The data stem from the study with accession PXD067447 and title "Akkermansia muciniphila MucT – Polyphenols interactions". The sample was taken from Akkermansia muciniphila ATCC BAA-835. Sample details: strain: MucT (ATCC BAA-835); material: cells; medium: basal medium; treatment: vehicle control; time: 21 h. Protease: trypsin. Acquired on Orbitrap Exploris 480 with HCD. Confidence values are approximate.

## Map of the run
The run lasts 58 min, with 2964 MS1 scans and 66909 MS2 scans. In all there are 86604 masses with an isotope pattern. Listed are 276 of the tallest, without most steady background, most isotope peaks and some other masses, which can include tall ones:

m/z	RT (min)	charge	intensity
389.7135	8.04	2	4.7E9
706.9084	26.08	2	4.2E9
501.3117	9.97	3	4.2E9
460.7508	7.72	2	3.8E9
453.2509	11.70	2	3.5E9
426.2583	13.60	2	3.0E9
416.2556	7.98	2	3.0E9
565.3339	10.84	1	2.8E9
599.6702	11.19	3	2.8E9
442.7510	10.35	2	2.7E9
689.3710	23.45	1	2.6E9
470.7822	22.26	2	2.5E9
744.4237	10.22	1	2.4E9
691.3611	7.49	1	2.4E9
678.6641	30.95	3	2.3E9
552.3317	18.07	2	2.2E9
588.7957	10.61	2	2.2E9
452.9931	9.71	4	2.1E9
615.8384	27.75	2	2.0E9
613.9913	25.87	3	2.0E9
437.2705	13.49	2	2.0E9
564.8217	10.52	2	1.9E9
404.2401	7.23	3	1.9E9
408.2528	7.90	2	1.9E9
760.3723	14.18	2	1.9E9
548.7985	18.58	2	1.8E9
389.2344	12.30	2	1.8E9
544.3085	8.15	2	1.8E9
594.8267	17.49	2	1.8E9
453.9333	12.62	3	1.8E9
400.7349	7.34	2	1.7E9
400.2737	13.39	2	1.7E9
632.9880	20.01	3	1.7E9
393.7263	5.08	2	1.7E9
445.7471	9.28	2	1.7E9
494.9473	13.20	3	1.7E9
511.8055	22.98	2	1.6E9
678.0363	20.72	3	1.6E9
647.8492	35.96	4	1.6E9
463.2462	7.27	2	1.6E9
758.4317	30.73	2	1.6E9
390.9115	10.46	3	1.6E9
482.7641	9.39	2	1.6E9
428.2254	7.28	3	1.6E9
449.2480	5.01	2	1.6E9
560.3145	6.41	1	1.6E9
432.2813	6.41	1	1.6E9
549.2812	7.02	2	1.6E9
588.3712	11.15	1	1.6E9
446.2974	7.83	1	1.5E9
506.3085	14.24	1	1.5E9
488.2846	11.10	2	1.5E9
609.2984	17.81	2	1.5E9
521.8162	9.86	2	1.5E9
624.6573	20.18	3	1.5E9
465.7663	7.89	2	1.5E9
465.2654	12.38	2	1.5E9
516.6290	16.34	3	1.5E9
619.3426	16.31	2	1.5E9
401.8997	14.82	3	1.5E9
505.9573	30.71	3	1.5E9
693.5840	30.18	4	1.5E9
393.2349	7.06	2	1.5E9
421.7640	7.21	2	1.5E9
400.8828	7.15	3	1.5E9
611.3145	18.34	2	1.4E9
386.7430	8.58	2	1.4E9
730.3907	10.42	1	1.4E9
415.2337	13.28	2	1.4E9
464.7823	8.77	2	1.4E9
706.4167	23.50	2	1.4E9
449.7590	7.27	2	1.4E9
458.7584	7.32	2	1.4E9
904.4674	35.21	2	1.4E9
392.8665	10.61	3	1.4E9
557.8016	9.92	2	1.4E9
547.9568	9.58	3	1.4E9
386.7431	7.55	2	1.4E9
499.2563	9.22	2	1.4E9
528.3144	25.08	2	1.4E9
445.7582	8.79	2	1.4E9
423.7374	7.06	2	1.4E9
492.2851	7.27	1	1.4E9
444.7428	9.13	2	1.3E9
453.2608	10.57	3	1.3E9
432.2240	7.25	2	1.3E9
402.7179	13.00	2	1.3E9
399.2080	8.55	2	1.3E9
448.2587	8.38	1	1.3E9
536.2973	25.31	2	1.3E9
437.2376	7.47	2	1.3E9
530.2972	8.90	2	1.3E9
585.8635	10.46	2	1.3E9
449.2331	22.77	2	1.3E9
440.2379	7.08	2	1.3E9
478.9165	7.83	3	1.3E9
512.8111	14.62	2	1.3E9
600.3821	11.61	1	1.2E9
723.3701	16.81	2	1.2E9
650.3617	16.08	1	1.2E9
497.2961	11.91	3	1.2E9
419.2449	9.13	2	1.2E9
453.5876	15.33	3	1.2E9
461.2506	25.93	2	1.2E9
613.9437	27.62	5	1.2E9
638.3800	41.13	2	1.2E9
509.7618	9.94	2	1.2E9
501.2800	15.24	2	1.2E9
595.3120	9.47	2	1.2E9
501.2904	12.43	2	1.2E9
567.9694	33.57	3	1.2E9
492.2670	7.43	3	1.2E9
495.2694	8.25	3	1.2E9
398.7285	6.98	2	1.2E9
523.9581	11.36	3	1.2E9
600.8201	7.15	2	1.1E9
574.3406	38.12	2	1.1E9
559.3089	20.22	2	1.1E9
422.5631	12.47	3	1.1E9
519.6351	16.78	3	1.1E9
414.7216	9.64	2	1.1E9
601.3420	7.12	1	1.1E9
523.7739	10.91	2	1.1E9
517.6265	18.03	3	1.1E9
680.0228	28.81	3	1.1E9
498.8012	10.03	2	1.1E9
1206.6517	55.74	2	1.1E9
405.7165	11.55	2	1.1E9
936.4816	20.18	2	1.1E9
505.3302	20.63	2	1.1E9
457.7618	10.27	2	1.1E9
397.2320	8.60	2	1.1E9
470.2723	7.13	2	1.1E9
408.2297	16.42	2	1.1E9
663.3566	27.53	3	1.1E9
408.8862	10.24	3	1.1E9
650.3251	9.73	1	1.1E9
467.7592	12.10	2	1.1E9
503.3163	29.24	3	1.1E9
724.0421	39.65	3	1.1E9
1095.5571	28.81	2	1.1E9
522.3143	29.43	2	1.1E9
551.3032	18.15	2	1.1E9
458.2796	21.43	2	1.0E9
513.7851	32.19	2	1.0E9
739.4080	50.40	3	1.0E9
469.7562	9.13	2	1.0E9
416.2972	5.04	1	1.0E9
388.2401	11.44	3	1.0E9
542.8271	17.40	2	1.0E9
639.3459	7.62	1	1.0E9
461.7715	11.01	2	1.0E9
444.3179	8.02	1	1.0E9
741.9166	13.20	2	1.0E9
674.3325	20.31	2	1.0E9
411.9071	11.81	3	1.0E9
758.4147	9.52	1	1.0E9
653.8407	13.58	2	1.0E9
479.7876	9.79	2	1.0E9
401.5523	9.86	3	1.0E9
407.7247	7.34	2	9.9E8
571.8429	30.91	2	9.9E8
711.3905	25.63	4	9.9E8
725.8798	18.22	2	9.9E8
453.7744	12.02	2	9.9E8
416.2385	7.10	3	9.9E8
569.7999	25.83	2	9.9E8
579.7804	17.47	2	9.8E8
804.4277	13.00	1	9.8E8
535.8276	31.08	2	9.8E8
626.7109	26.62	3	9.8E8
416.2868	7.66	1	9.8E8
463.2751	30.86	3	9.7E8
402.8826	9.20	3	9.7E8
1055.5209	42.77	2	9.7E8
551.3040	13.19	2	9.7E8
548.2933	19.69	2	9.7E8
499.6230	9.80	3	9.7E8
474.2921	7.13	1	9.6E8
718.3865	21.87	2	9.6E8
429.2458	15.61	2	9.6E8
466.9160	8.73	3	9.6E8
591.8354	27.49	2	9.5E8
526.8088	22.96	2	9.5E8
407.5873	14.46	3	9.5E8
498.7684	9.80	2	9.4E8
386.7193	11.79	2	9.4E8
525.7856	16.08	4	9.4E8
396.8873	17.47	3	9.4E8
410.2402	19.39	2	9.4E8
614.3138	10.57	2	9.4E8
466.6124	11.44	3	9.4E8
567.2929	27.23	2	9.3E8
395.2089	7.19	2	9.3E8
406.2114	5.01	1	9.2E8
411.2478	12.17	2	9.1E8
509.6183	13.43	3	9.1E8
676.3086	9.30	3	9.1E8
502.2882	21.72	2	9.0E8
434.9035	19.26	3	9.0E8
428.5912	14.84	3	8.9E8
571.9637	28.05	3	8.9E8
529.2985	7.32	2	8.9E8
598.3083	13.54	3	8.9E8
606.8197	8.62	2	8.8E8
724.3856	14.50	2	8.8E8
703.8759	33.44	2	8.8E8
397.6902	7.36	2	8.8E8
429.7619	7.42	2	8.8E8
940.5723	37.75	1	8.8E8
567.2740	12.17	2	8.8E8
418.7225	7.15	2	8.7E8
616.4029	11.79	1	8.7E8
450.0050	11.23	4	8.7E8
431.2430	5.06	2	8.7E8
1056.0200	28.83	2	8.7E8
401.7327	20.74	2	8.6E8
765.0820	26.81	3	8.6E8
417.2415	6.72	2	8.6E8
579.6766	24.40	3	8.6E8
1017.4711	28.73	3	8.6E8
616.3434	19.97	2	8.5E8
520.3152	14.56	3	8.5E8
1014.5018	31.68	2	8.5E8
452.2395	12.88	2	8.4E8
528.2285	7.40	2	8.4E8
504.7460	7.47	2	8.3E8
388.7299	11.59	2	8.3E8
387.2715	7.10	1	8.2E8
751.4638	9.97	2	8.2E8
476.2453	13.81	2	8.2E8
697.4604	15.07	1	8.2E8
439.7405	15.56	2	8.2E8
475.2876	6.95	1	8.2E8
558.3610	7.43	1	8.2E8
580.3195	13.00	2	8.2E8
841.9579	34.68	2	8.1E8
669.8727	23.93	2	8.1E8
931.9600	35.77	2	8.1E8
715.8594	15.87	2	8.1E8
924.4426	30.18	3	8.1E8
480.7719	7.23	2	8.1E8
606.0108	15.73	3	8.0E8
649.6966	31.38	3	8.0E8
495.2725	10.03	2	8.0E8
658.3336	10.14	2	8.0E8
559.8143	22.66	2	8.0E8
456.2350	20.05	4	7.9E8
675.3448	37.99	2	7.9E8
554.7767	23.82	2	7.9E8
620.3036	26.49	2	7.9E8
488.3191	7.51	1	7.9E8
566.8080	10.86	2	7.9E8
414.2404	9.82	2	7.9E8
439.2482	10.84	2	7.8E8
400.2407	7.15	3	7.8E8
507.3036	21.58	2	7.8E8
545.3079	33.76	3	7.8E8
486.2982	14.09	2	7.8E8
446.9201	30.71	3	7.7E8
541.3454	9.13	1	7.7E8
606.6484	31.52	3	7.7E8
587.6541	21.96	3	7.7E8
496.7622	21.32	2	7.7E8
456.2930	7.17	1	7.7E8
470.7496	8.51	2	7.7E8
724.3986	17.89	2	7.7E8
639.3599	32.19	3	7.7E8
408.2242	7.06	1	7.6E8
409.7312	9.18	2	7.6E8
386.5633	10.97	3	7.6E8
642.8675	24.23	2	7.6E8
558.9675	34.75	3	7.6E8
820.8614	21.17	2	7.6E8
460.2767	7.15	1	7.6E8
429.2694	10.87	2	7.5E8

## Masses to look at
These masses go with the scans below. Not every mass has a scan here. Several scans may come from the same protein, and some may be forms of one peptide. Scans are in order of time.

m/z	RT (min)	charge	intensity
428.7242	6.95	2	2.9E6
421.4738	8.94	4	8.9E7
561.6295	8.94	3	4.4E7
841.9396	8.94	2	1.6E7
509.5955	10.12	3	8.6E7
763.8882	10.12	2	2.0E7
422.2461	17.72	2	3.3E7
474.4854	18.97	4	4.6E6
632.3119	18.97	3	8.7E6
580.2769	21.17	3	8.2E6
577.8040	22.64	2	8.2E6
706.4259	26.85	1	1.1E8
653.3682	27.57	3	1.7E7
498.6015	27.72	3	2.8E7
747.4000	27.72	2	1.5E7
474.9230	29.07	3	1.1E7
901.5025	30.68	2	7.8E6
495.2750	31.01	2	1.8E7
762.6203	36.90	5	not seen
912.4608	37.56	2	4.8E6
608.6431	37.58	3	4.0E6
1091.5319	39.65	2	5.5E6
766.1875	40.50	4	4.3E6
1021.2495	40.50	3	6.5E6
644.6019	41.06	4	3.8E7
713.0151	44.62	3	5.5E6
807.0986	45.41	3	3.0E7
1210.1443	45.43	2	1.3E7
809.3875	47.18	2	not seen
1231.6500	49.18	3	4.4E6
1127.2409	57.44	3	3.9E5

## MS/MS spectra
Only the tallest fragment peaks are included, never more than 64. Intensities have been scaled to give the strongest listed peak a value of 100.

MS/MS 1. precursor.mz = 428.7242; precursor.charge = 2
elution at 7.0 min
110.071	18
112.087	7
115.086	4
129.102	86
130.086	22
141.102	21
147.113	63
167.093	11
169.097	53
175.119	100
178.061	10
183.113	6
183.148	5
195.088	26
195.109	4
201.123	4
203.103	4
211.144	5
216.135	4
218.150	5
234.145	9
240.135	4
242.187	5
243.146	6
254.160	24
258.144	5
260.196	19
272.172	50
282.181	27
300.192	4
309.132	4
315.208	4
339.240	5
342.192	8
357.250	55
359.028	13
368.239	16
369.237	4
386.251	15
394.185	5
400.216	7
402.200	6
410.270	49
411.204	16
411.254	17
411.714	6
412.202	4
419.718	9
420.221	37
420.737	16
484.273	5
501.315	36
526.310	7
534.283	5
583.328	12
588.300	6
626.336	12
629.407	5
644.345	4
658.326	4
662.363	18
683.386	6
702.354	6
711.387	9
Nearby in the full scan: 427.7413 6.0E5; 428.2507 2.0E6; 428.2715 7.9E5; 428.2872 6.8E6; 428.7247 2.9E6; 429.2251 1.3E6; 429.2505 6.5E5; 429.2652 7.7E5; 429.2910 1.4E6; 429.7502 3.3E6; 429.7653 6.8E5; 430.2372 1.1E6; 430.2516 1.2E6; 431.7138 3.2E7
Annotated peaks: no ion series assigned
Call: unassigned

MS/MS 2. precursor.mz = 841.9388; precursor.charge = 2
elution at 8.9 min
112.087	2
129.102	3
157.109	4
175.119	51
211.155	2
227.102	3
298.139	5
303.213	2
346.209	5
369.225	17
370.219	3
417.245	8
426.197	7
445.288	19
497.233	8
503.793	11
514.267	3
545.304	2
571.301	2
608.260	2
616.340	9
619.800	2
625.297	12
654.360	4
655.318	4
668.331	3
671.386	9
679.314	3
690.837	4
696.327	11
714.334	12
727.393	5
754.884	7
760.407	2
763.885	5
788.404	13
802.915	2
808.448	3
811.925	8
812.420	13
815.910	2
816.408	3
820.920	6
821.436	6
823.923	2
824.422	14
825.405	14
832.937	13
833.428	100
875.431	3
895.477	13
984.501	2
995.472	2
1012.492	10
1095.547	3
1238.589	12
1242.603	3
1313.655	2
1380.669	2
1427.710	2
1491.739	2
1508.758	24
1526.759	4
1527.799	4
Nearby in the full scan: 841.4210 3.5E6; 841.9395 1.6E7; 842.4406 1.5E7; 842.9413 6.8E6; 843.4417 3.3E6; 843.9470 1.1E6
Annotated peaks: [(175.119, "y1+ +R"), (303.213, "y2+ +K"), (445.288, "y4+ +AA"), (671.386, "y6+ +PE"), (808.448, "y7+ +H"), (895.477, "y8+ +S"), (1095.547, "y10+ +AE"), (1242.603, "y11+ +F"), (1313.655, "y12+ +A"), (1427.710, "y13+ +N"), (1526.759, "y14+ +V"), (763.885, "y14++"), (370.219, "b3+ +RVN"), (788.404, "b7+"), (875.431, "b8+ +S"), (1012.492, "b9+ +H"), (1238.589, "b11+ +PE"), (619.800, "b11++"), (655.318, "b12++ +A"), (1380.669, "b13+ +A"), (690.837, "b13++"), (1508.758, "b14+ +K"), (754.884, "b14++"), (157.109, "y1-H2O+"), (654.360, "y6-NH3+"), (571.301, "b5-NH3+"), (995.472, "b9-NH3+"), (1491.739, "b14-NH3+"), (760.407, "a7+"), (984.501, "a9+"), (832.937, "parent-H2O++"), (833.428, "parent-NH3++"), (227.102, "PE internal"), (298.139, "PEA internal"), (112.087, "imm R-NH3")]
Call: RVNAFAESHPEAAKR [very strong, 99%]

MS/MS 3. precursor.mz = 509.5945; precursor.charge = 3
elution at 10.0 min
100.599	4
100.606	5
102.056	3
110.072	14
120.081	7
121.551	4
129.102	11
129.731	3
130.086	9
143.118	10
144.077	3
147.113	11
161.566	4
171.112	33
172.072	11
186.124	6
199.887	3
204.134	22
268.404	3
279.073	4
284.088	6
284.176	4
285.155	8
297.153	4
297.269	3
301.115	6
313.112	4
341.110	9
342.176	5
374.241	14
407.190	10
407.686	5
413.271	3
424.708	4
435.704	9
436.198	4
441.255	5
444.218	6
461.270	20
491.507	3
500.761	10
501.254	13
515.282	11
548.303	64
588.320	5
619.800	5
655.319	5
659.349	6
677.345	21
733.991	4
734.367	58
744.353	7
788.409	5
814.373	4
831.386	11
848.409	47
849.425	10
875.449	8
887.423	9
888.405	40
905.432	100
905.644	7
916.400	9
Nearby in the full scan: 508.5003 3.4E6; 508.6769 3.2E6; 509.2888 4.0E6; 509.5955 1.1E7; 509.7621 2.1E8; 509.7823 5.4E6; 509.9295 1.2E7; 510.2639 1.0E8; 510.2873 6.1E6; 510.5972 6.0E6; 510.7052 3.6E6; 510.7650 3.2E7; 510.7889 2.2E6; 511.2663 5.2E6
Relative to scan 2, the neutral mass is about 156.10 Da lighter. Recurring here: scan 2's b7+, b8+, b11++ and b12++. Moved by the same mass: that scan's y2+ to 147.113 (y1+ here), y6+ to 515.282 (y5+ here).
Annotated peaks: [(147.113, "y1+ +K"), (515.282, "y5+"), (441.255, "b4+"), (588.320, "b5+ +F"), (788.409, "b7+ +AE"), (875.449, "b8+ +S"), (619.800, "b11++ +HPE"), (655.319, "b12++ +A"), (129.102, "y1-H2O+"), (130.086, "y1-NH3+"), (120.081, "b2-NH3++"), (102.056, "imm E"), (110.072, "imm H")]
Call: RVNAFAESHPEAAK [strong, 90%]
Probably mixed in: LGNGESSGLGK/2 at m/z 509.76, with b2+ 171.112, y2+ 204.134, b3+ 285.155, b4+ 342.176, y4+ 374.241, y5+ 461.270, y6+ 548.303, y7+ 677.345, y8+ 734.367, y9+ 848.409, y10+ 905.432

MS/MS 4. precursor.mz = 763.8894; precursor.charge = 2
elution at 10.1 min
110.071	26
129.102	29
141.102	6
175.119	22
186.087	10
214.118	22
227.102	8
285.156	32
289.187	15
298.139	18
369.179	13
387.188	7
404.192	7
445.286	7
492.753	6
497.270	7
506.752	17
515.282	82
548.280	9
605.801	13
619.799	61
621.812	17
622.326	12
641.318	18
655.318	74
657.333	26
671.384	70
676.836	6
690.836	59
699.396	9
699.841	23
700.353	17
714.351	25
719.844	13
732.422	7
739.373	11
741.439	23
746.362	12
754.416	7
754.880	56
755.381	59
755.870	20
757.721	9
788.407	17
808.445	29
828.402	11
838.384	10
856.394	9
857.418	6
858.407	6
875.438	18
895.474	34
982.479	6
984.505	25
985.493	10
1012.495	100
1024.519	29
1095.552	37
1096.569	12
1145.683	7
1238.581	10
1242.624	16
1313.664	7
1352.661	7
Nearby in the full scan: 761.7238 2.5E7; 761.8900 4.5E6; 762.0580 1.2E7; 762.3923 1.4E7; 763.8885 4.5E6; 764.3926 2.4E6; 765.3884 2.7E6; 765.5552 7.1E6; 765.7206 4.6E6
Compared with scan 2, this peptide measures about 156.10 Da lighter. Shared peaks include that scan's y1+, y4+, y6+, y7+, y8+, y10+, y11+ and y12+. Moved by the same mass, divided by the ion's charge: scan 2's b3+ to 214.118 (b2+ here), b9+ to 856.394 (b8+ here), b14+ to 1352.661 (b13+ here), b14++ to 676.836 (b13++ here).
Annotated peaks: [(175.119, "y1+ +R"), (445.286, "y4+ +AAK"), (671.384, "y6+ +PE"), (808.445, "y7+ +H"), (895.474, "y8+ +S"), (1024.519, "y9+ +E"), (1095.552, "y10+ +A"), (548.280, "y10++"), (1242.624, "y11+ +F"), (621.812, "y11++"), (1313.664, "y12+ +A"), (657.333, "y12++"), (714.351, "y13++ +N"), (214.118, "b2+ +VN"), (285.156, "b3+ +A"), (856.394, "b8+"), (1352.661, "b13+"), (676.836, "b13++"), (838.384, "b8-H2O+"), (828.402, "a8+"), (754.880, "parent-H2O++"), (755.381, "parent-NH3++"), (298.139, "PEA internal"), (369.179, "PEAA internal"), (404.192, "NAFA internal"), (497.270, "PEAAK internal"), (110.071, "imm H")]
Call: VNAFAESHPEAAKR [very strong, 99%]

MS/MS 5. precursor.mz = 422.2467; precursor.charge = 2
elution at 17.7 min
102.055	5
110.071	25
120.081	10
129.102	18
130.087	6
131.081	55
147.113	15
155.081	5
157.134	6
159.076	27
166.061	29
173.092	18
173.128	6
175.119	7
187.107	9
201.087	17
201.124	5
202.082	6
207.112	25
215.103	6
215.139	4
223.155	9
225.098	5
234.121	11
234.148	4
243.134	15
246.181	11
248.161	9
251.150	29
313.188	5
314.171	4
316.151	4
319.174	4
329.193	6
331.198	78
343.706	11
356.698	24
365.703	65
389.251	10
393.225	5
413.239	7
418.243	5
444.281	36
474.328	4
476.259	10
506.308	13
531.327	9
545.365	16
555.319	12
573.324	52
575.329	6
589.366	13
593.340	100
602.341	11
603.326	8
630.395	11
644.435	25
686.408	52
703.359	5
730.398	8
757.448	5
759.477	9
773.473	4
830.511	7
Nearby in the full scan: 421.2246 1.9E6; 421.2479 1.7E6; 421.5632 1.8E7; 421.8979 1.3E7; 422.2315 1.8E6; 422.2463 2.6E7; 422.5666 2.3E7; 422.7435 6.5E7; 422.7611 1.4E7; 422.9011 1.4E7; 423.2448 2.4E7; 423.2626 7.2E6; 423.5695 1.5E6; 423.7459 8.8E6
Annotated peaks: [(175.119, "y1+ +R"), (393.225, "y3+ +FA"), (506.308, "y4+ +L"), (593.340, "y5+ +S"), (730.398, "y6+ +H"), (365.703, "y6++"), (251.150, "b2+ +IH"), (575.329, "y5-H2O+"), (356.698, "y6-H2O++"), (223.155, "a2+"), (413.239, "parent-H2O++"), (110.071, "imm H"), (120.081, "imm F")]
Call: IHSLFAR [very strong, 99%]
Probably mixed in: SAIELPSK/2 at m/z 422.74, with y1+ 147.113, b2+ 159.076, y3+ 331.198, y4+ 444.281, y5+ 573.324, y6+ 686.408, y7+ 757.448

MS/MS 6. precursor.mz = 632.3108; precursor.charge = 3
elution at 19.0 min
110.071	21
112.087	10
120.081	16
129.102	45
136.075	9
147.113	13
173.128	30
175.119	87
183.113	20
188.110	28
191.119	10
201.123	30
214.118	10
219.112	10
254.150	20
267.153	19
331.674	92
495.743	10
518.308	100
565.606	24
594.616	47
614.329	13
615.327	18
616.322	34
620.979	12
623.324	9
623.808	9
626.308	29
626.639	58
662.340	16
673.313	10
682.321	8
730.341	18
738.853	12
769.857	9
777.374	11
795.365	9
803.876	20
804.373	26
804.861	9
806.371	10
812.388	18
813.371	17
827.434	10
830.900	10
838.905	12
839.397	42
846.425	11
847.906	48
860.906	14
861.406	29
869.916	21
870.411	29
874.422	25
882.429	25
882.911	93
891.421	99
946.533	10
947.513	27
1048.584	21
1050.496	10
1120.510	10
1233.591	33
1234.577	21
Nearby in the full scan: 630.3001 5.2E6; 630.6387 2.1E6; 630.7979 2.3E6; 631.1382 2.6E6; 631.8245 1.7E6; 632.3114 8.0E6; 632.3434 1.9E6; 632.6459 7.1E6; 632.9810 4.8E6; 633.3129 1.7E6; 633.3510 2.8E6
Annotated peaks: [(175.119, "y1+ +R"), (267.153, "y4++ +VCR"), (662.340, "y5+ +E"), (331.674, "y5++"), (777.374, "y6+ +D"), (495.743, "y8++ +NV"), (738.853, "y12++"), (812.388, "y13++ +F"), (847.906, "y14++ +A"), (565.606, "y14+++"), (891.421, "y15++ +S"), (594.616, "y15+++"), (201.123, "b2+ +IS"), (1233.591, "b11+"), (860.906, "b15++"), (730.341, "y12-NH3++"), (803.876, "y13-NH3++"), (838.905, "y14-H2O++"), (839.397, "y14-NH3++"), (882.911, "y15-NH3++"), (183.113, "b2-H2O+"), (254.150, "b3-H2O+"), (173.128, "a2+"), (626.308, "parent-H2O+++"), (626.639, "parent-NH3+++"), (191.119, "AF-CO internal"), (214.118, "NV internal"), (219.112, "AF internal"), (112.087, "imm R-NH3"), (120.081, "imm F"), (804.373, "y13-NH3++ 13C")]
Call: ISAFNSRENVDEVCRR [very strong, 99%]

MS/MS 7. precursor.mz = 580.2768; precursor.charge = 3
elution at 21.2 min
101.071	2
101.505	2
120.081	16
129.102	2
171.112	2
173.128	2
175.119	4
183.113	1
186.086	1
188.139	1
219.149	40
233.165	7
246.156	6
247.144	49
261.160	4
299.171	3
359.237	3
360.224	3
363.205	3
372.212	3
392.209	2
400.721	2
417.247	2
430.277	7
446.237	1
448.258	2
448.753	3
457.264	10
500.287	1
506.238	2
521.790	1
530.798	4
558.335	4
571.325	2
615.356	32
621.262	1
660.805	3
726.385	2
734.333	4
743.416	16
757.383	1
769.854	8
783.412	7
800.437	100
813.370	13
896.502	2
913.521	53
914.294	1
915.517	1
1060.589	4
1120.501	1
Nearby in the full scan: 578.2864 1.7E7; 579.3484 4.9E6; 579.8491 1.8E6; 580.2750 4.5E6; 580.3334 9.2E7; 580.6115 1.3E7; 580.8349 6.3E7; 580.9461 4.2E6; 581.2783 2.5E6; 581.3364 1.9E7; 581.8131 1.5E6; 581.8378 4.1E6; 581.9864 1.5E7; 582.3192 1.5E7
Relative to scan 6, this peptide measures about 156.10 Da lighter. Recurring here: scan 6's y1+. Moved by the same mass, divided by the ion's charge: that scan's y5+ to 506.238 (y4+ here), y6+ to 621.262 (y5+ here), y12++ to 660.805 (y11++ here), y13++ to 734.333 (y12++ here), y14++ to 769.854 (y13++ here).
Annotated peaks: [(175.119, "y1+ +R"), (506.238, "y4+ +EVC"), (621.262, "y5+ +D"), (660.805, "y11++"), (734.333, "y12++ +F"), (769.854, "y13++ +A"), (813.370, "y14++ +S"), (183.113, "b2-H2O+"), (173.128, "a2+"), (120.081, "imm F")]
Call: ISAFNSRENVDEVCR [strong, 90%]
Probably mixed in: VFIGQGQAIAR/2 at m/z 580.33, with y2+ 246.156, b2+ 247.144, y3+ 359.237, b4+ 417.247, y4+ 430.277, y5+ 558.335, y6+ 615.356, y7+ 743.416, y8+ 800.437, y9+ 913.521, y10+ 1060.589

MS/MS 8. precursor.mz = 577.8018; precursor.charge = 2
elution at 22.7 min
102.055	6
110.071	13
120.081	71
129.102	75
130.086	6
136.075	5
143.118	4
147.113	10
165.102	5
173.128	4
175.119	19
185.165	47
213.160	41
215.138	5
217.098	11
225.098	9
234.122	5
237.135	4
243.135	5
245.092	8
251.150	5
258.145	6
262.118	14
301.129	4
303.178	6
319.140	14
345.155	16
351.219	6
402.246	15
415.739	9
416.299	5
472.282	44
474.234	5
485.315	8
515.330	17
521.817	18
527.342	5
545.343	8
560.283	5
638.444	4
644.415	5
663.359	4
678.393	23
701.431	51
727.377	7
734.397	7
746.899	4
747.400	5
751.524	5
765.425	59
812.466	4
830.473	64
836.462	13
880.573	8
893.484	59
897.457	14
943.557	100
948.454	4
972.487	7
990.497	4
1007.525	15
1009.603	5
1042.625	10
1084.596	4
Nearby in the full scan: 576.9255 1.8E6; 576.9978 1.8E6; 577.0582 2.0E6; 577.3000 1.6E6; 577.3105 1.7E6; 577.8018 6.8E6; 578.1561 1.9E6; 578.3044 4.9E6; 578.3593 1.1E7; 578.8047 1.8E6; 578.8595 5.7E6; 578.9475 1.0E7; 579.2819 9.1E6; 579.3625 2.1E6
Annotated peaks: [(175.119, "y1+ +R"), (303.178, "y2+ +Q"), (402.246, "y3+ +V"), (515.330, "y4+ +I"), (678.393, "y5+ +Y"), (765.425, "y6+ +S"), (836.462, "y7+ +A"), (893.484, "y8+ +G"), (1007.525, "y9+ +N"), (262.118, "b2+ +FN"), (319.140, "b3+ +G"), (990.497, "y9-NH3+"), (245.092, "b2-NH3+"), (301.129, "b3-H2O+"), (234.122, "a2+"), (120.081, "imm F"), (136.075, "imm Y")]
Call: FNGASYIVQR [very strong, 99%]
Probably mixed in: IVIEGVEKLR/2 at m/z 578.36, with b2+ 213.160, y3+ 416.299, y4+ 545.343, y6+ 701.431, y7+ 830.473, y8+ 943.557, y9+ 1042.625

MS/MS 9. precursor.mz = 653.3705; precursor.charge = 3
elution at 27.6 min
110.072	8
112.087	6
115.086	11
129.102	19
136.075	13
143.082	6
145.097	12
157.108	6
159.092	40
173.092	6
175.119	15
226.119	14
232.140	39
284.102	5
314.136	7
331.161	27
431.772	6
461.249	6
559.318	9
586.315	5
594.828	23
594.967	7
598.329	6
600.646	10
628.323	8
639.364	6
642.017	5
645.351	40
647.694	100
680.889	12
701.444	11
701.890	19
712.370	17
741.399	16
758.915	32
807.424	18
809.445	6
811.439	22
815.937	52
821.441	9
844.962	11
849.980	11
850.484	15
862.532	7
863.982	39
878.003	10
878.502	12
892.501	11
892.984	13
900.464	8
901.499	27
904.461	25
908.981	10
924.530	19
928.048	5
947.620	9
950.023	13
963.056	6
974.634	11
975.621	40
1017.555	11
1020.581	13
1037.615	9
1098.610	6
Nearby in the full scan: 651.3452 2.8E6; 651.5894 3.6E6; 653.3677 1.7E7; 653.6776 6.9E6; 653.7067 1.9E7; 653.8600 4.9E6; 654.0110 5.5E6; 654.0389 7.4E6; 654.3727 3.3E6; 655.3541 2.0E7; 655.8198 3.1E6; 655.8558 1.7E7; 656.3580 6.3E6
Annotated peaks: [(175.119, "y1+ +R"), (232.140, "y2+ +G"), (645.351, "y5+ +RQE"), (461.249, "y7++ +YL"), (680.889, "y12++"), (809.445, "y14++ +QE"), (844.962, "y15++ +A"), (901.499, "y16++ +I"), (598.329, "b5+"), (712.370, "b7+ +GG"), (811.439, "b8+ +V"), (924.530, "b9+ +L"), (1037.615, "b10+ +L"), (863.982, "b15++"), (892.501, "b16++ +G"), (157.108, "y1-H2O+"), (628.323, "y5-NH3+"), (741.399, "y6-NH3+"), (904.461, "y7-NH3+"), (1017.555, "y8-NH3+"), (892.984, "y16-NH3++"), (1020.581, "b10-NH3+"), (647.694, "parent-NH3+++"), (112.087, "imm R-NH3"), (136.075, "imm Y")]
Call: RIAQEGGVLLYLRQEGR [very strong, 99%]

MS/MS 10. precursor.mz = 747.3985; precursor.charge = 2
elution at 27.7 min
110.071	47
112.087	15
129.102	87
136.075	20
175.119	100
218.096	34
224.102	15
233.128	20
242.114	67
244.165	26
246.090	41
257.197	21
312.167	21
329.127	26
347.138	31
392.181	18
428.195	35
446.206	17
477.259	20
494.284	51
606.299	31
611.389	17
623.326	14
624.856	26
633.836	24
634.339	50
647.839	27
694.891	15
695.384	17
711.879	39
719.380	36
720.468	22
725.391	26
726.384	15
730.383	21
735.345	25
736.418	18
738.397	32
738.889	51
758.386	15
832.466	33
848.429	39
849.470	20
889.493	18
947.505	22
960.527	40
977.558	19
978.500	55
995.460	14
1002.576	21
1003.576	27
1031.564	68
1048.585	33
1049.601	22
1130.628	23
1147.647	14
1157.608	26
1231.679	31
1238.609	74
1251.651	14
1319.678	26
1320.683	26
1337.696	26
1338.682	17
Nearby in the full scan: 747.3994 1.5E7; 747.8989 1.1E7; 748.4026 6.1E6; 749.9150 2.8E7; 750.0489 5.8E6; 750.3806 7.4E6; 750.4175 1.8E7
Annotated peaks: [(175.119, "y1+ +R"), (494.284, "y3+ +YR"), (623.326, "y4+ +E"), (977.558, "y7+ +QLI"), (1048.585, "y8+ +A"), (1147.647, "y9+ +V"), (624.856, "y10++ +T"), (711.879, "y11++ +C(pam)"), (246.090, "b2+ +AC(pam)"), (347.138, "b3+ +T"), (446.206, "b4+ +V"), (758.386, "b7+ +AQL"), (1319.678, "b11+"), (477.259, "y3-NH3+"), (606.299, "y4-NH3+"), (719.380, "y5-NH3+"), (832.466, "y6-NH3+"), (960.527, "y7-NH3+"), (1031.564, "y8-NH3+"), (1130.628, "y9-NH3+"), (1231.679, "y10-NH3+"), (329.127, "b3-H2O+"), (428.195, "b4-H2O+"), (218.096, "a2+"), (738.397, "parent-H2O++"), (738.889, "parent-NH3++"), (112.087, "imm R-NH3"), (136.075, "imm Y"), (1320.683, "b11+ 13C")]
Call: AC(pam)TVAQLIEYRR [strong, 90%]

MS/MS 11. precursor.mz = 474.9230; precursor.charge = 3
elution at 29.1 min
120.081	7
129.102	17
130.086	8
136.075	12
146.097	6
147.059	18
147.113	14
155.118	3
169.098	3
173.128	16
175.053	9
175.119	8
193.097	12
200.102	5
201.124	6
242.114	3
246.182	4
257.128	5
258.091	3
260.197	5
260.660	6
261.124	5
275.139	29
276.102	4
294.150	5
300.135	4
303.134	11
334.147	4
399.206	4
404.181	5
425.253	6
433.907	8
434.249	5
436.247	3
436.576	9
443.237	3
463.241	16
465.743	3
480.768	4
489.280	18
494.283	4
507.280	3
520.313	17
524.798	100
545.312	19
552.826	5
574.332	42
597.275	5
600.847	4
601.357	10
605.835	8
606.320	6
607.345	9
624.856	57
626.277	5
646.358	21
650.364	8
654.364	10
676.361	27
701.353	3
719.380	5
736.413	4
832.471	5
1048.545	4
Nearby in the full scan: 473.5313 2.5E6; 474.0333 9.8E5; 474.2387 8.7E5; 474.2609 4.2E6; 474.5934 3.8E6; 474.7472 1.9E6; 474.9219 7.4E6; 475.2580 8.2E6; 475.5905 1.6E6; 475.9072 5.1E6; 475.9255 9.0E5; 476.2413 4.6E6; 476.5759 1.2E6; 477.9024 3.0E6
Compared with scan 10, this peptide measures about 71.04 Da lighter. The peaks in common include scan 10's y1+, y3+ and y10++. Shifted by that mass, divided by the ion's charge: that scan's b2+ to 175.053, b3+ to 276.102, y11++ to 676.361.
Annotated peaks: [(175.119, "y1+ +R"), (494.283, "y3+ +YR"), (736.413, "y5+ +IE"), (425.253, "y6++ +L"), (489.280, "y7++ +Q"), (524.798, "y8++ +A"), (574.332, "y9++ +V"), (624.856, "y10++ +T"), (676.361, "y11++ +C"), (175.053, "b2+ +AC"), (276.102, "b3+ +T"), (719.380, "y5-NH3+"), (832.471, "y6-NH3+"), (480.768, "y7-NH3++"), (258.091, "b3-H2O+"), (147.059, "a2+"), (173.128, "TV-CO internal"), (200.102, "AQ internal"), (201.124, "TV internal"), (136.075, "imm Y")]
Call: ACTVAQLIEYRR [very strong, 99%]

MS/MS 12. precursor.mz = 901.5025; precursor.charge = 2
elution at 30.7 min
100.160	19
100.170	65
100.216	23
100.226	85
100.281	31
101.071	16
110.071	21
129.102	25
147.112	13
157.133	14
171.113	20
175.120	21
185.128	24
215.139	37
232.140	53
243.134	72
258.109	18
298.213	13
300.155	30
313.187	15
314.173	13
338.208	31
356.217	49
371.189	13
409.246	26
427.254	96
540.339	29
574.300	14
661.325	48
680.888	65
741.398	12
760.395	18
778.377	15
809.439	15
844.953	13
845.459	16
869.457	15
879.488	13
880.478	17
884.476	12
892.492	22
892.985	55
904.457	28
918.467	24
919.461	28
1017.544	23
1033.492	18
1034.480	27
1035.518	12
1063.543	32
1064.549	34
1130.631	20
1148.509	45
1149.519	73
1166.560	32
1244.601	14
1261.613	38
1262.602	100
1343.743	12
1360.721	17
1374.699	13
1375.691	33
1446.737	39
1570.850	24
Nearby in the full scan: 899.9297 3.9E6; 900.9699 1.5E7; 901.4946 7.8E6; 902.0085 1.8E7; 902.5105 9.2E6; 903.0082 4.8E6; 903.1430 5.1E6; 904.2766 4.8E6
Relative to scan 9, this peptide measures about 156.10 Da lighter. Shared peaks include that scan's y1+, y2+, y12++, y14++ and y15++.
Annotated peaks: [(175.120, "y1+ +R"), (232.140, "y2+ +G"), (680.888, "y12++"), (809.439, "y14++ +QE"), (844.953, "y15++ +A"), (185.128, "b2+ +IA"), (313.187, "b3+ +Q"), (1570.850, "b14+"), (741.398, "y6-NH3+"), (904.457, "y7-NH3+"), (1017.544, "y8-NH3+"), (1130.631, "y9-NH3+"), (1343.743, "y12-NH3+"), (157.133, "a2+"), (892.492, "parent-H2O++"), (892.985, "parent-NH3++"), (101.071, "imm Q"), (845.459, "y15++ 13C")]
Call: IAQEGGVLLYLRQEGR [strong, 90%]
Probably mixed in: ELIAIIDDGTVSNNQAK/2 at m/z 900.96, with y1+ 147.112, b2+ 243.134, b3+ 356.217, b4+ 427.254, b5+ 540.339, y6+ 661.325, y7+ 760.395, y9+ 918.467, y10+ 1033.492

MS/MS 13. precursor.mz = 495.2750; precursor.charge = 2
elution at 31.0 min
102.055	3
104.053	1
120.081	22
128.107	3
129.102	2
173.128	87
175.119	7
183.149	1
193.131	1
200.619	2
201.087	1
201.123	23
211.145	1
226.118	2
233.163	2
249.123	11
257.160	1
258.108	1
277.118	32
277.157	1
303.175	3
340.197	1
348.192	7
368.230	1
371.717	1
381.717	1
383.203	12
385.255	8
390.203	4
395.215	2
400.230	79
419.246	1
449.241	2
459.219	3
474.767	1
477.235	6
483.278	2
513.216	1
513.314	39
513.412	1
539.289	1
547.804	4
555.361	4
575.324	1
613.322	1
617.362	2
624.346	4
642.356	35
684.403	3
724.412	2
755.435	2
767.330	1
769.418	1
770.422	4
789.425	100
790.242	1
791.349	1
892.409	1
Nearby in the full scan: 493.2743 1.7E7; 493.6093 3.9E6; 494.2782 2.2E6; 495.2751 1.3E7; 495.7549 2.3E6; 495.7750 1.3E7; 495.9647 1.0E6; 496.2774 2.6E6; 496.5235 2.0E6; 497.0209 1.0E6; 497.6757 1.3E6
Annotated peaks: [(175.119, "y1+ +R"), (303.175, "y3+ +GA"), (400.230, "y4+ +P"), (200.619, "y4++"), (513.314, "y5+ +I"), (257.160, "y5++"), (642.356, "y6+ +E"), (789.425, "y7+ +F"), (395.215, "y7++"), (201.123, "b2+ +SI"), (348.192, "b3+ +F"), (477.235, "b4+ +E"), (383.203, "y4-NH3+"), (624.346, "y6-H2O+"), (459.219, "b4-H2O+"), (173.128, "a2+"), (449.241, "a4+"), (183.149, "IP-CO internal"), (211.145, "IP internal"), (226.118, "PGA internal"), (249.123, "FE-CO internal"), (277.118, "FE internal"), (390.203, "IFE internal"), (102.055, "imm E"), (120.081, "imm F")]
Call: SIFEIPGAR [very strong, 99%]
Probably mixed in: KRPLNDLQEMAEGLPIR/4 at m/z 495.77, with y3+ 385.255, y5+ 555.361, y6+ 684.403, b6+ 724.412

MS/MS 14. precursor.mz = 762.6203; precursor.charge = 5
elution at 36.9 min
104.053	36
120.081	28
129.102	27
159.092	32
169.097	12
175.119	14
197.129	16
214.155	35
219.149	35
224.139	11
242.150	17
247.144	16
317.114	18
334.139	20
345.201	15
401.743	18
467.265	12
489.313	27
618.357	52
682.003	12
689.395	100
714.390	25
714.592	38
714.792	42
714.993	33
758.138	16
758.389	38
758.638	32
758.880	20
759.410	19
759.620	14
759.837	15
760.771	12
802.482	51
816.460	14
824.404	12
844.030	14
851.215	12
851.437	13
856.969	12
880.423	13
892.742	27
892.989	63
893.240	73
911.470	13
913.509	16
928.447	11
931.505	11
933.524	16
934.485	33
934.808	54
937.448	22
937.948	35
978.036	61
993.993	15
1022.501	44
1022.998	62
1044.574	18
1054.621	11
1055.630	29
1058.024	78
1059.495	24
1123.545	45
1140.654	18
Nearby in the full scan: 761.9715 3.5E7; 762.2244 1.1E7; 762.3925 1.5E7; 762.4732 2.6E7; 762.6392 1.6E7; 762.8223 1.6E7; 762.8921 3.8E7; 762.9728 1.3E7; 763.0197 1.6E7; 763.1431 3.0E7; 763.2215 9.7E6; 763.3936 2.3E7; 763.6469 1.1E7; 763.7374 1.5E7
Annotated peaks: no ion series assigned
Call: not identified
Part of the spectrum fits: FVAESGDRDVFGHTQLGGLGAMLAESVKR/4 at m/z 762.64, with y1+ 175.119, b2+ 247.144, y4+ 489.313, y5+ 618.357, y6+ 689.395, y7+ 802.482, y8+ 933.524

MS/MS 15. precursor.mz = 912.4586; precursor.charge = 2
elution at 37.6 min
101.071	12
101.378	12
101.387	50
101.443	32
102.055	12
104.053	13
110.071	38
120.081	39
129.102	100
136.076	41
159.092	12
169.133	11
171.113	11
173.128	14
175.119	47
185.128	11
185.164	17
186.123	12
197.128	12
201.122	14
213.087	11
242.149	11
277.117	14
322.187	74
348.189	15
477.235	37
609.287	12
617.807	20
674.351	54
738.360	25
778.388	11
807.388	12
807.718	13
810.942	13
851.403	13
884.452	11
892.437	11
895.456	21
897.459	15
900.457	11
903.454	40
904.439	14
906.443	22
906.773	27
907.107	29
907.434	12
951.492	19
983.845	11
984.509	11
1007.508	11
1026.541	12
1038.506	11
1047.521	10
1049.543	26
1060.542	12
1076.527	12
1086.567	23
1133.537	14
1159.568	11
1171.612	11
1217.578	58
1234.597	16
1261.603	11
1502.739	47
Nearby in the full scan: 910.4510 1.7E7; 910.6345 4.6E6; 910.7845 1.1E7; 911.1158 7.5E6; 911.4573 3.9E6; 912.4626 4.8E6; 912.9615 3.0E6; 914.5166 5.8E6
Against scan 13, the neutral mass is about 834.37 Da heavier. Shared peaks include scan 13's b2+, b3+, b4+ and y1+. Shifted by that mass, divided by the ion's charge: that scan's y4+ to 1234.597 (y11+ here), y4++ to 617.807 (y11++ here), y5++ to 674.351 (y12++ here).
Annotated peaks: [(175.119, "y1+ +R"), (322.187, "y2+ +F"), (738.360, "y6+"), (1234.597, "y11+"), (617.807, "y11++"), (674.351, "y12++ +I"), (201.122, "b2+ +SI"), (348.189, "b3+ +F"), (477.235, "b4+ +E"), (1086.567, "b10+"), (1502.739, "b14+"), (1217.578, "y11-NH3+"), (609.287, "y11-NH3++"), (173.128, "a2+"), (903.454, "parent-H2O++"), (102.055, "imm E"), (120.081, "imm F")]
Call: SIFEIPGARDCAIEFR [strong, 90%]

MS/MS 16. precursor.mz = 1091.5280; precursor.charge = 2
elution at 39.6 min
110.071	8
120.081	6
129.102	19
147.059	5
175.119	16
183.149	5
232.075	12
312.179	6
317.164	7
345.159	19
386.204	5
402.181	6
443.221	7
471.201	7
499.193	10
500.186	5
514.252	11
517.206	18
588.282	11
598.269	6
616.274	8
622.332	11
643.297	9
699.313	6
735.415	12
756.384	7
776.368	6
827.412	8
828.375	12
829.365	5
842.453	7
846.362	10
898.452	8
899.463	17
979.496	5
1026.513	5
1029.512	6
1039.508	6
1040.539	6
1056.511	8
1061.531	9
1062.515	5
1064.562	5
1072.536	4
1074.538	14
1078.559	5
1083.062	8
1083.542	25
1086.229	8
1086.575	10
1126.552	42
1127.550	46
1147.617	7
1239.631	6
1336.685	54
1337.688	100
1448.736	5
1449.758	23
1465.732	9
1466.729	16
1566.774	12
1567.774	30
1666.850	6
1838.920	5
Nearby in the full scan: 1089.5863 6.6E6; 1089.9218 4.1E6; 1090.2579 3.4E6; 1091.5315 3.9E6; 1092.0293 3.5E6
Annotated peaks: [(175.119, "y1+ +R"), (312.179, "y2+ +H"), (443.221, "y3+ +M"), (514.252, "y4+ +A"), (643.297, "y5+ +E"), (756.384, "y6+ +I"), (827.412, "y7+ +A"), (898.452, "y8+ +A"), (1029.512, "y9+ +M"), (1126.552, "y10+ +P"), (1239.631, "y11+ +L"), (1336.685, "y12+ +P"), (1465.732, "y13+ +E"), (1566.774, "y14+ +T"), (232.075, "b2+ +C(pam)G"), (345.159, "b3+ +I"), (402.181, "b4+ +G"), (517.206, "b5+ +D"), (616.274, "b6+ +V"), (846.362, "b8+ +TE"), (1056.511, "b10+ +PL"), (499.193, "b5-H2O+"), (598.269, "b6-H2O+"), (699.313, "b7-H2O+"), (147.059, "a1+"), (317.164, "a3+"), (588.282, "a6+"), (110.071, "imm H"), (1127.550, "y10+ 13C")]
Call: C(pam)GIGDVTEPLPMAAIEAMHR [moderate, 75%]

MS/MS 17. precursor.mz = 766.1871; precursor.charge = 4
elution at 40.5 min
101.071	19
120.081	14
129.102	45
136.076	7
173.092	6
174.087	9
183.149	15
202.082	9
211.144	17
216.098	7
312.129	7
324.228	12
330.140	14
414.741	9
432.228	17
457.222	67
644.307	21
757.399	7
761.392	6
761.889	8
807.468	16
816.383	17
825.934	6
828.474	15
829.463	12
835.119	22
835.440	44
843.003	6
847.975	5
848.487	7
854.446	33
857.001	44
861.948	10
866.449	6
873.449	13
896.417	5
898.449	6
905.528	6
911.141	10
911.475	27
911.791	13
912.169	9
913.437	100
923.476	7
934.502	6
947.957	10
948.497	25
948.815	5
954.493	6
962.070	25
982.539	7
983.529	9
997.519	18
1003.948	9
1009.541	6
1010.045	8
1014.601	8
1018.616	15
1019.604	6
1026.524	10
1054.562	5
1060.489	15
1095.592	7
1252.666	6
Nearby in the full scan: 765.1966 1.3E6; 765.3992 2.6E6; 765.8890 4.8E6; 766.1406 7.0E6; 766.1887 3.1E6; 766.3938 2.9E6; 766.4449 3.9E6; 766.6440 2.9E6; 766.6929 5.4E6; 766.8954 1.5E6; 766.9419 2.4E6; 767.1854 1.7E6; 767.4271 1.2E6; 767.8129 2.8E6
Annotated peaks: [(816.383, "y7+"), (913.437, "y8+ +P"), (457.222, "y8++"), (1026.524, "y9+ +I"), (1014.601, "b10+"), (807.468, "b15++"), (857.001, "b16++ +V"), (905.528, "b17++ +P"), (962.070, "b18++ +L"), (1018.616, "b19++ +I"), (129.102, "y1-H2O+"), (896.417, "y8-NH3+"), (324.228, "b3-NH3+"), (848.487, "b16-NH3++"), (101.071, "imm Q"), (120.081, "imm F")]
Call: KIVGLEGFGIKITEQVPLIIPPNEQNSK [strong, 90%]
Probably mixed in: NSQIDPAGMKEFMKGISMLKPIPDGPMK/4 at m/z 765.89, with b2+ 202.082, b3+ 330.140, y4+ 432.228, y6+ 644.307, y8+ 854.446, y9+ 982.539

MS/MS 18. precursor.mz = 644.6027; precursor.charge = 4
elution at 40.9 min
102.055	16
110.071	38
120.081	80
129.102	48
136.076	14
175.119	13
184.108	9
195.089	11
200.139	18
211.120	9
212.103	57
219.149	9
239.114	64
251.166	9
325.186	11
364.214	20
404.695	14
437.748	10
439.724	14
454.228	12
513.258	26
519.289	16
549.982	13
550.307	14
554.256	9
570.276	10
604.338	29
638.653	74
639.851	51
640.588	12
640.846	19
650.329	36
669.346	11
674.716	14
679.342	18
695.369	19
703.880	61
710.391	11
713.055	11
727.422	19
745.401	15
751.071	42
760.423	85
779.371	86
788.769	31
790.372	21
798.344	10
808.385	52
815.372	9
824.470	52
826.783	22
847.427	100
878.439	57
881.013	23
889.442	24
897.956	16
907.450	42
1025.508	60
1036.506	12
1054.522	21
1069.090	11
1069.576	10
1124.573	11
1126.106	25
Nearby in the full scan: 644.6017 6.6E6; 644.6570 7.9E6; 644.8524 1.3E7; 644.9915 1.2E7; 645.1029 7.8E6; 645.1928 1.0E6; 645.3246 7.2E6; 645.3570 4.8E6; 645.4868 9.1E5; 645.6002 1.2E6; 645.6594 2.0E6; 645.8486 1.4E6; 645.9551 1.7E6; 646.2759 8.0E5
Annotated peaks: [(175.119, "y1+ +R"), (251.166, "y4++ +IGR"), (727.422, "y6+ +PE"), (364.214, "y6++"), (437.748, "y7++ +F"), (604.338, "y10++ +GYL"), (639.851, "y11++ +A"), (703.880, "y12++ +Q"), (760.423, "y13++ +L"), (824.470, "y14++ +K"), (549.982, "y14+++"), (881.013, "y15++ +L"), (674.716, "y17+++ +NF"), (1069.090, "y18++ +D"), (713.055, "y18+++"), (1126.106, "y19++ +N"), (751.071, "y19+++"), (788.769, "y20+++ +I"), (826.783, "y21+++ +N"), (212.103, "b2+ +PN"), (325.186, "b3+ +I"), (554.256, "b5+ +ND"), (815.372, "b7+ +NF"), (710.391, "y6-NH3+"), (695.369, "y12-NH3++"), (798.344, "b7-NH3+"), (184.108, "a2+"), (102.055, "imm E"), (120.081, "imm F"), (136.076, "imm Y")]
Call: PNINDNFLKLQAGYLFPEIGRR [very strong, 99%]
Probably mixed in: HTPTLEEVFVEMTRKD/3 at m/z 644.66, with b2+ 239.114, y4+ 519.289, y5+ 650.329, b6+ 679.342, y6+ 779.371, b7+ 808.385, y7+ 878.439, b8+ 907.450, y8+ 1025.508, b9+ 1054.522, y9+ 1124.573

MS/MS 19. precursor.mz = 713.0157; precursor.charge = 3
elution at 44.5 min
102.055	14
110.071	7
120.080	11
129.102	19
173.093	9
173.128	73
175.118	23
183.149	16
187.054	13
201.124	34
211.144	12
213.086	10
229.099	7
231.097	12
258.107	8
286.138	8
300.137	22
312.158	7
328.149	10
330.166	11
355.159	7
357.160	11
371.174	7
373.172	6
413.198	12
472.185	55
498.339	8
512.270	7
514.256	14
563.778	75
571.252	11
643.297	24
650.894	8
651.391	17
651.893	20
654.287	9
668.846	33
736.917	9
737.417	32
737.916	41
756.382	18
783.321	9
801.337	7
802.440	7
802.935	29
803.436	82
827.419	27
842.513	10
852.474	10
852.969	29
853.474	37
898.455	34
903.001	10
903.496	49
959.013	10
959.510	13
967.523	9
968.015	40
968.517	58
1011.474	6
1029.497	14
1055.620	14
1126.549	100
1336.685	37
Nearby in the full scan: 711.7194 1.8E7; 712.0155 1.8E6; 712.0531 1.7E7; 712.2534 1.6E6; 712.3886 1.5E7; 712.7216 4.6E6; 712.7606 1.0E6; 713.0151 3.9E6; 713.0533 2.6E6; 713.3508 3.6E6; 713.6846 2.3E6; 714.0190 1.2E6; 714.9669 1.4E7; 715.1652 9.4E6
Annotated peaks: [(175.118, "y1+ +R"), (514.256, "y4+ +AMH"), (643.297, "y5+ +E"), (756.382, "y6+ +I"), (827.419, "y7+ +A"), (898.455, "y8+ +A"), (1029.497, "y9+ +M"), (1126.549, "y10+ +P"), (563.778, "y10++"), (1336.685, "y12+ +PL"), (668.846, "y12++"), (187.054, "b2+ +(+26)-CG"), (300.137, "b3+ +I"), (357.160, "b4+ +G"), (472.185, "b5+ +D"), (571.252, "b6+ +V"), (801.337, "b8+ +TE"), (1011.474, "b10+ +PL"), (654.287, "b7-H2O+"), (286.138, "IGD internal"), (328.149, "TEP internal"), (330.166, "VTE internal"), (371.174, "PMAA internal"), (373.172, "GDVT internal"), (102.055, "imm E"), (110.071, "imm H")]
Call: (+26)-CGIGDVTEPLPMAAIEAMHR [strong, 85%]

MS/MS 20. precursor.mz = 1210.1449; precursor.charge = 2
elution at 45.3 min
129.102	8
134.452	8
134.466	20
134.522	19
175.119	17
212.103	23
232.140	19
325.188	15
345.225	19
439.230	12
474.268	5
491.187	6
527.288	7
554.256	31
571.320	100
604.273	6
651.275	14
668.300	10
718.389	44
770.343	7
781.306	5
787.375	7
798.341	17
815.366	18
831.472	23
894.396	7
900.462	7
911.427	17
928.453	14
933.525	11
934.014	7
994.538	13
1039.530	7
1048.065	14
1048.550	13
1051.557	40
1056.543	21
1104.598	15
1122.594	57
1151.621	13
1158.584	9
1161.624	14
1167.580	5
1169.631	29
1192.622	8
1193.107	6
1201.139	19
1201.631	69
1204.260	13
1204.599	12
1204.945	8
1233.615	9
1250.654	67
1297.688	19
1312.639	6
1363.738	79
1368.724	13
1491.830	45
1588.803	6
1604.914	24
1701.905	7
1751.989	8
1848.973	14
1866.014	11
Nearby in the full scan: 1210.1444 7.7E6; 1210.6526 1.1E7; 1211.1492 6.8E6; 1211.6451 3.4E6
Against scan 18, the neutral mass is about 156.11 Da lighter. Shared peaks include that scan's b2+, b3+, b5+, b7+ and y1+. Moved by the same mass: scan 18's y6+ to 571.320 (y5+ here).
Annotated peaks: [(175.119, "y1+ +R"), (232.140, "y2+ +G"), (345.225, "y3+ +I"), (474.268, "y4+ +E"), (571.320, "y5+ +P"), (718.389, "y6+ +F"), (831.472, "y7+ +L"), (994.538, "y8+ +Y"), (1051.557, "y9+ +G"), (1122.594, "y10+ +A"), (1250.654, "y11+ +Q"), (1363.738, "y12+ +L"), (1491.830, "y13+ +K"), (1604.914, "y14+ +L"), (1751.989, "y15+ +F"), (1866.014, "y16+ +N"), (933.525, "y16++"), (1104.598, "y19++ +IND"), (1161.624, "y20++ +N"), (212.103, "b2+ +PN"), (325.188, "b3+ +I"), (439.230, "b4+ +N"), (554.256, "b5+ +D"), (668.300, "b6+ +N"), (815.366, "b7+ +F"), (928.453, "b8+ +L"), (1056.543, "b9+ +K"), (1169.631, "b10+ +L"), (1297.688, "b11+ +Q"), (1368.724, "b12+ +A"), (1588.803, "b14+ +GY"), (1701.905, "b15+ +L"), (1848.973, "b16+ +F"), (1233.615, "y11-NH3+"), (651.275, "b6-NH3+"), (798.341, "b7-NH3+"), (911.427, "b8-NH3+"), (1039.530, "b9-NH3+"), (1151.621, "b10-H2O+"), (787.375, "a7+"), (900.462, "a8+"), (1201.139, "parent-H2O++"), (1201.631, "parent-NH3++"), (491.187, "NDNF internal")]
Call: PNINDNFLKLQAGYLFPEIGR [very strong, 99%]

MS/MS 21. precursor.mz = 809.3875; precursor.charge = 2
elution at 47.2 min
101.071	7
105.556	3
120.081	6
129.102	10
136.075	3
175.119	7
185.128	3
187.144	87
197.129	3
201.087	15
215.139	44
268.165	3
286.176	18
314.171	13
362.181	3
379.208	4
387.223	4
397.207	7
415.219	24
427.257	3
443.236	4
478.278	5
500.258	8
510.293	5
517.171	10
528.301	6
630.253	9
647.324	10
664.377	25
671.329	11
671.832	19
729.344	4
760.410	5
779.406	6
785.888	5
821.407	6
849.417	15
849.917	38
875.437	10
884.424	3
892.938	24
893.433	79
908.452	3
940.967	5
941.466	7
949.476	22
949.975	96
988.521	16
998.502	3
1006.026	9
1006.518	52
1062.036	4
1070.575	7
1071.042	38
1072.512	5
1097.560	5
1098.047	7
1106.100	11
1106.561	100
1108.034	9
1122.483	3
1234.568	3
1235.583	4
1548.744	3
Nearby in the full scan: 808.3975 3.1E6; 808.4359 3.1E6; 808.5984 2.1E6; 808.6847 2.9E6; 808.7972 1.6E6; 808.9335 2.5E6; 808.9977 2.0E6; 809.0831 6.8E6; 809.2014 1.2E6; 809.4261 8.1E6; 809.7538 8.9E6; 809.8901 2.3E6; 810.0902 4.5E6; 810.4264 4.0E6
Annotated peaks: [(175.119, "y1+ +R"), (443.236, "y4+ +PGN"), (500.258, "y5+ +G"), (647.324, "y6+ +F"), (760.410, "y7+ +I"), (875.437, "y8+ +D"), (988.521, "y9+ +L"), (517.171, "b5+"), (630.253, "b6+ +I"), (120.081, "imm F")]
Call: (+26)-CDTGNILDIFGPGNR [very weak, 35%]

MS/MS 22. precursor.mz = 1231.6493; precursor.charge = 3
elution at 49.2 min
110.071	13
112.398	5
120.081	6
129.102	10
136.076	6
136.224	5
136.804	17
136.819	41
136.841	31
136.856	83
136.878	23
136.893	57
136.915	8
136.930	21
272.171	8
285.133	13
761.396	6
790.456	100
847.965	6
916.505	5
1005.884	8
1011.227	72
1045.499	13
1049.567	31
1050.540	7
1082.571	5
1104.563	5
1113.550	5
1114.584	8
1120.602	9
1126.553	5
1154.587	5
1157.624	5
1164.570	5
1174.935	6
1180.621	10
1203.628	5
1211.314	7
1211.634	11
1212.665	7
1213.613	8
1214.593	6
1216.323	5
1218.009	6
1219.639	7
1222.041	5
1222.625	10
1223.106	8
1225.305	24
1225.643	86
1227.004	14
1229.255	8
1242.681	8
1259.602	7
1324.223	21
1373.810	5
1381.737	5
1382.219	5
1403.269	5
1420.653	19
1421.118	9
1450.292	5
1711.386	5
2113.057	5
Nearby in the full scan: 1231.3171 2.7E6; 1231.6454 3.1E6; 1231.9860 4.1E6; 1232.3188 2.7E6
Annotated peaks: [(272.171, "y2+ +PR"), (790.456, "y14++"), (847.965, "y15++ +D"), (916.505, "y16++ +H"), (1157.624, "y21++"), (1242.681, "y23++ +GI"), (1324.223, "y24++ +Y"), (1381.737, "y25++ +D"), (1045.499, "b9+"), (2113.057, "b19+"), (1113.550, "b20++ +L"), (1120.602, "y20-NH3++"), (1104.563, "b20-H2O++"), (1225.305, "parent-H2O+++"), (1225.643, "parent-NH3+++"), (110.071, "imm H"), (136.076, "imm Y")]
Call: LGYPDDLRDYGIGAQILHDLGANQLRLLTNNPR as its M+1 isotope [strong, 90%]

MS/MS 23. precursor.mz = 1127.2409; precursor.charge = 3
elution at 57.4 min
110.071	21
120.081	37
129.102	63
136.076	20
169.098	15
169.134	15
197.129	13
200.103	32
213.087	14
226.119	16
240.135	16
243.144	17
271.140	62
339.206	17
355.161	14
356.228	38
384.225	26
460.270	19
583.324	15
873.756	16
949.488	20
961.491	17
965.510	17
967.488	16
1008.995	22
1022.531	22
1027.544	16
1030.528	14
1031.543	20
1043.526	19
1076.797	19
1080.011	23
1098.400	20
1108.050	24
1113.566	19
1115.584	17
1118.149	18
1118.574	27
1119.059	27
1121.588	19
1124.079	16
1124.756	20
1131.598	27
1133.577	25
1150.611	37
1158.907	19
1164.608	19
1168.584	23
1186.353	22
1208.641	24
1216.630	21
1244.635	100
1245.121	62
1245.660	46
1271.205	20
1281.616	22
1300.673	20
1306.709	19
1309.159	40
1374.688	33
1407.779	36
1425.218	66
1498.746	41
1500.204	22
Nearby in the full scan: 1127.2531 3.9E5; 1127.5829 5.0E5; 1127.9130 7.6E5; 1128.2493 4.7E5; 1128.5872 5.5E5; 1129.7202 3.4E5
Annotated peaks: [(1131.598, "y11+"), (1150.611, "y22++"), (1244.635, "y24++ +GM"), (1309.159, "y25++ +E"), (1374.688, "y26++ +M"), (1425.218, "y27++ +T"), (1498.746, "y28++ +F"), (200.103, "b3+ +GAA"), (271.140, "b4+ +A"), (384.225, "b5+ +L"), (1300.673, "y25-NH3++"), (243.144, "a4+"), (356.228, "a5+"), (110.071, "imm H"), (120.081, "imm F"), (136.076, "imm Y")]
Call: GAAALFTMEGMAQTAALISHYLGNASLLLNACR [strong, 90%]

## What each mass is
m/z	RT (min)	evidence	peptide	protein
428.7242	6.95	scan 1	unknown	-
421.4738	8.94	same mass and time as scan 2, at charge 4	RVNAFAESHPEAAKR	LL-diaminopimelate aminotransferase (B2URC5)
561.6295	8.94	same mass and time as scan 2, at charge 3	RVNAFAESHPEAAKR	LL-diaminopimelate aminotransferase (B2URC5)
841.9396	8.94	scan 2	RVNAFAESHPEAAKR	LL-diaminopimelate aminotransferase (B2URC5)
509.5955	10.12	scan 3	RVNAFAESHPEAAK	LL-diaminopimelate aminotransferase (B2URC5)
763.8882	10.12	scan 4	VNAFAESHPEAAKR	LL-diaminopimelate aminotransferase (B2URC5)
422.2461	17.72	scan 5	IHSLFAR	LL-diaminopimelate aminotransferase (B2URC5)
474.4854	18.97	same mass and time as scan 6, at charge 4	ISAFNSRENVDEVCRR	LL-diaminopimelate aminotransferase (B2URC5)
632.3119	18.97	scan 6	ISAFNSRENVDEVCRR	LL-diaminopimelate aminotransferase (B2URC5)
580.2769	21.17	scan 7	ISAFNSRENVDEVCR	LL-diaminopimelate aminotransferase (B2URC5)
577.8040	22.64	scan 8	FNGASYIVQR	LL-diaminopimelate aminotransferase (B2URC5)
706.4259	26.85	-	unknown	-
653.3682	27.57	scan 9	RIAQEGGVLLYLRQEGR	ribBA
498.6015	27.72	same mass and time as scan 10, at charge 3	AC(pam)TVAQLIEYRR	ribBA
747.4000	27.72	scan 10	AC(pam)TVAQLIEYRR	ribBA
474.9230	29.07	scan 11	ACTVAQLIEYRR	ribBA
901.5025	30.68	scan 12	IAQEGGVLLYLRQEGR	ribBA
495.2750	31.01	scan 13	SIFEIPGAR	LL-diaminopimelate aminotransferase (B2URC5)
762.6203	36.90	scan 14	unknown	-
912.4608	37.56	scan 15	SIFEIPGARDCAIEFR	LL-diaminopimelate aminotransferase (B2URC5)
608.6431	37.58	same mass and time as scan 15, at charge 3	SIFEIPGARDCAIEFR	LL-diaminopimelate aminotransferase (B2URC5)
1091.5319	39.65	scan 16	C(pam)GIGDVTEPLPMAAIEAMHR (uncertain)	LL-diaminopimelate aminotransferase (B2URC5), if the peptide is right
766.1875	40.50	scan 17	KIVGLEGFGIKITEQVPLIIPPNEQNSK	ribBA
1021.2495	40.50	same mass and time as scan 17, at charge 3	KIVGLEGFGIKITEQVPLIIPPNEQNSK	ribBA
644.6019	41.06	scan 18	PNINDNFLKLQAGYLFPEIGRR	LL-diaminopimelate aminotransferase (B2URC5)
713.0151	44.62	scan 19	(+26)-CGIGDVTEPLPMAAIEAMHR	LL-diaminopimelate aminotransferase (B2URC5)
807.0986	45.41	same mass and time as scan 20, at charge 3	PNINDNFLKLQAGYLFPEIGR	LL-diaminopimelate aminotransferase (B2URC5)
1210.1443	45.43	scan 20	PNINDNFLKLQAGYLFPEIGR	LL-diaminopimelate aminotransferase (B2URC5)
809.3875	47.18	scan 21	(+26)-CDTGNILDIFGPGNR (only a guess)	LL-diaminopimelate aminotransferase (B2URC5), if the peptide is right
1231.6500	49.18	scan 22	LGYPDDLRDYGIGAQILHDLGANQLRLLTNNPR as its M+1 isotope	ribBA
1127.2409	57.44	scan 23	GAAALFTMEGMAQTAALISHYLGNASLLLNACR	LL-diaminopimelate aminotransferase (B2URC5)

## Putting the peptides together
- Scans 2, 3, 4, 5, 6, 7, 8, 13, 15, 18, 19, 20 and 23: 13 peptides of LL-diaminopimelate aminotransferase (Amuc_1185, B2URC5). These scans cover residues 120-155, 159-178, 350-365, 411-453 and 509-531 of its 531 residues. Scans 16 and 21 may belong here too.
- Scans 9, 10, 11, 12, 17 and 22: 5 peptides of Riboflavin biosynthesis protein RibBA (ribBA, B2UNE8). These scans cover residues 193-204, 284-300 and 327-387 of its 400 residues.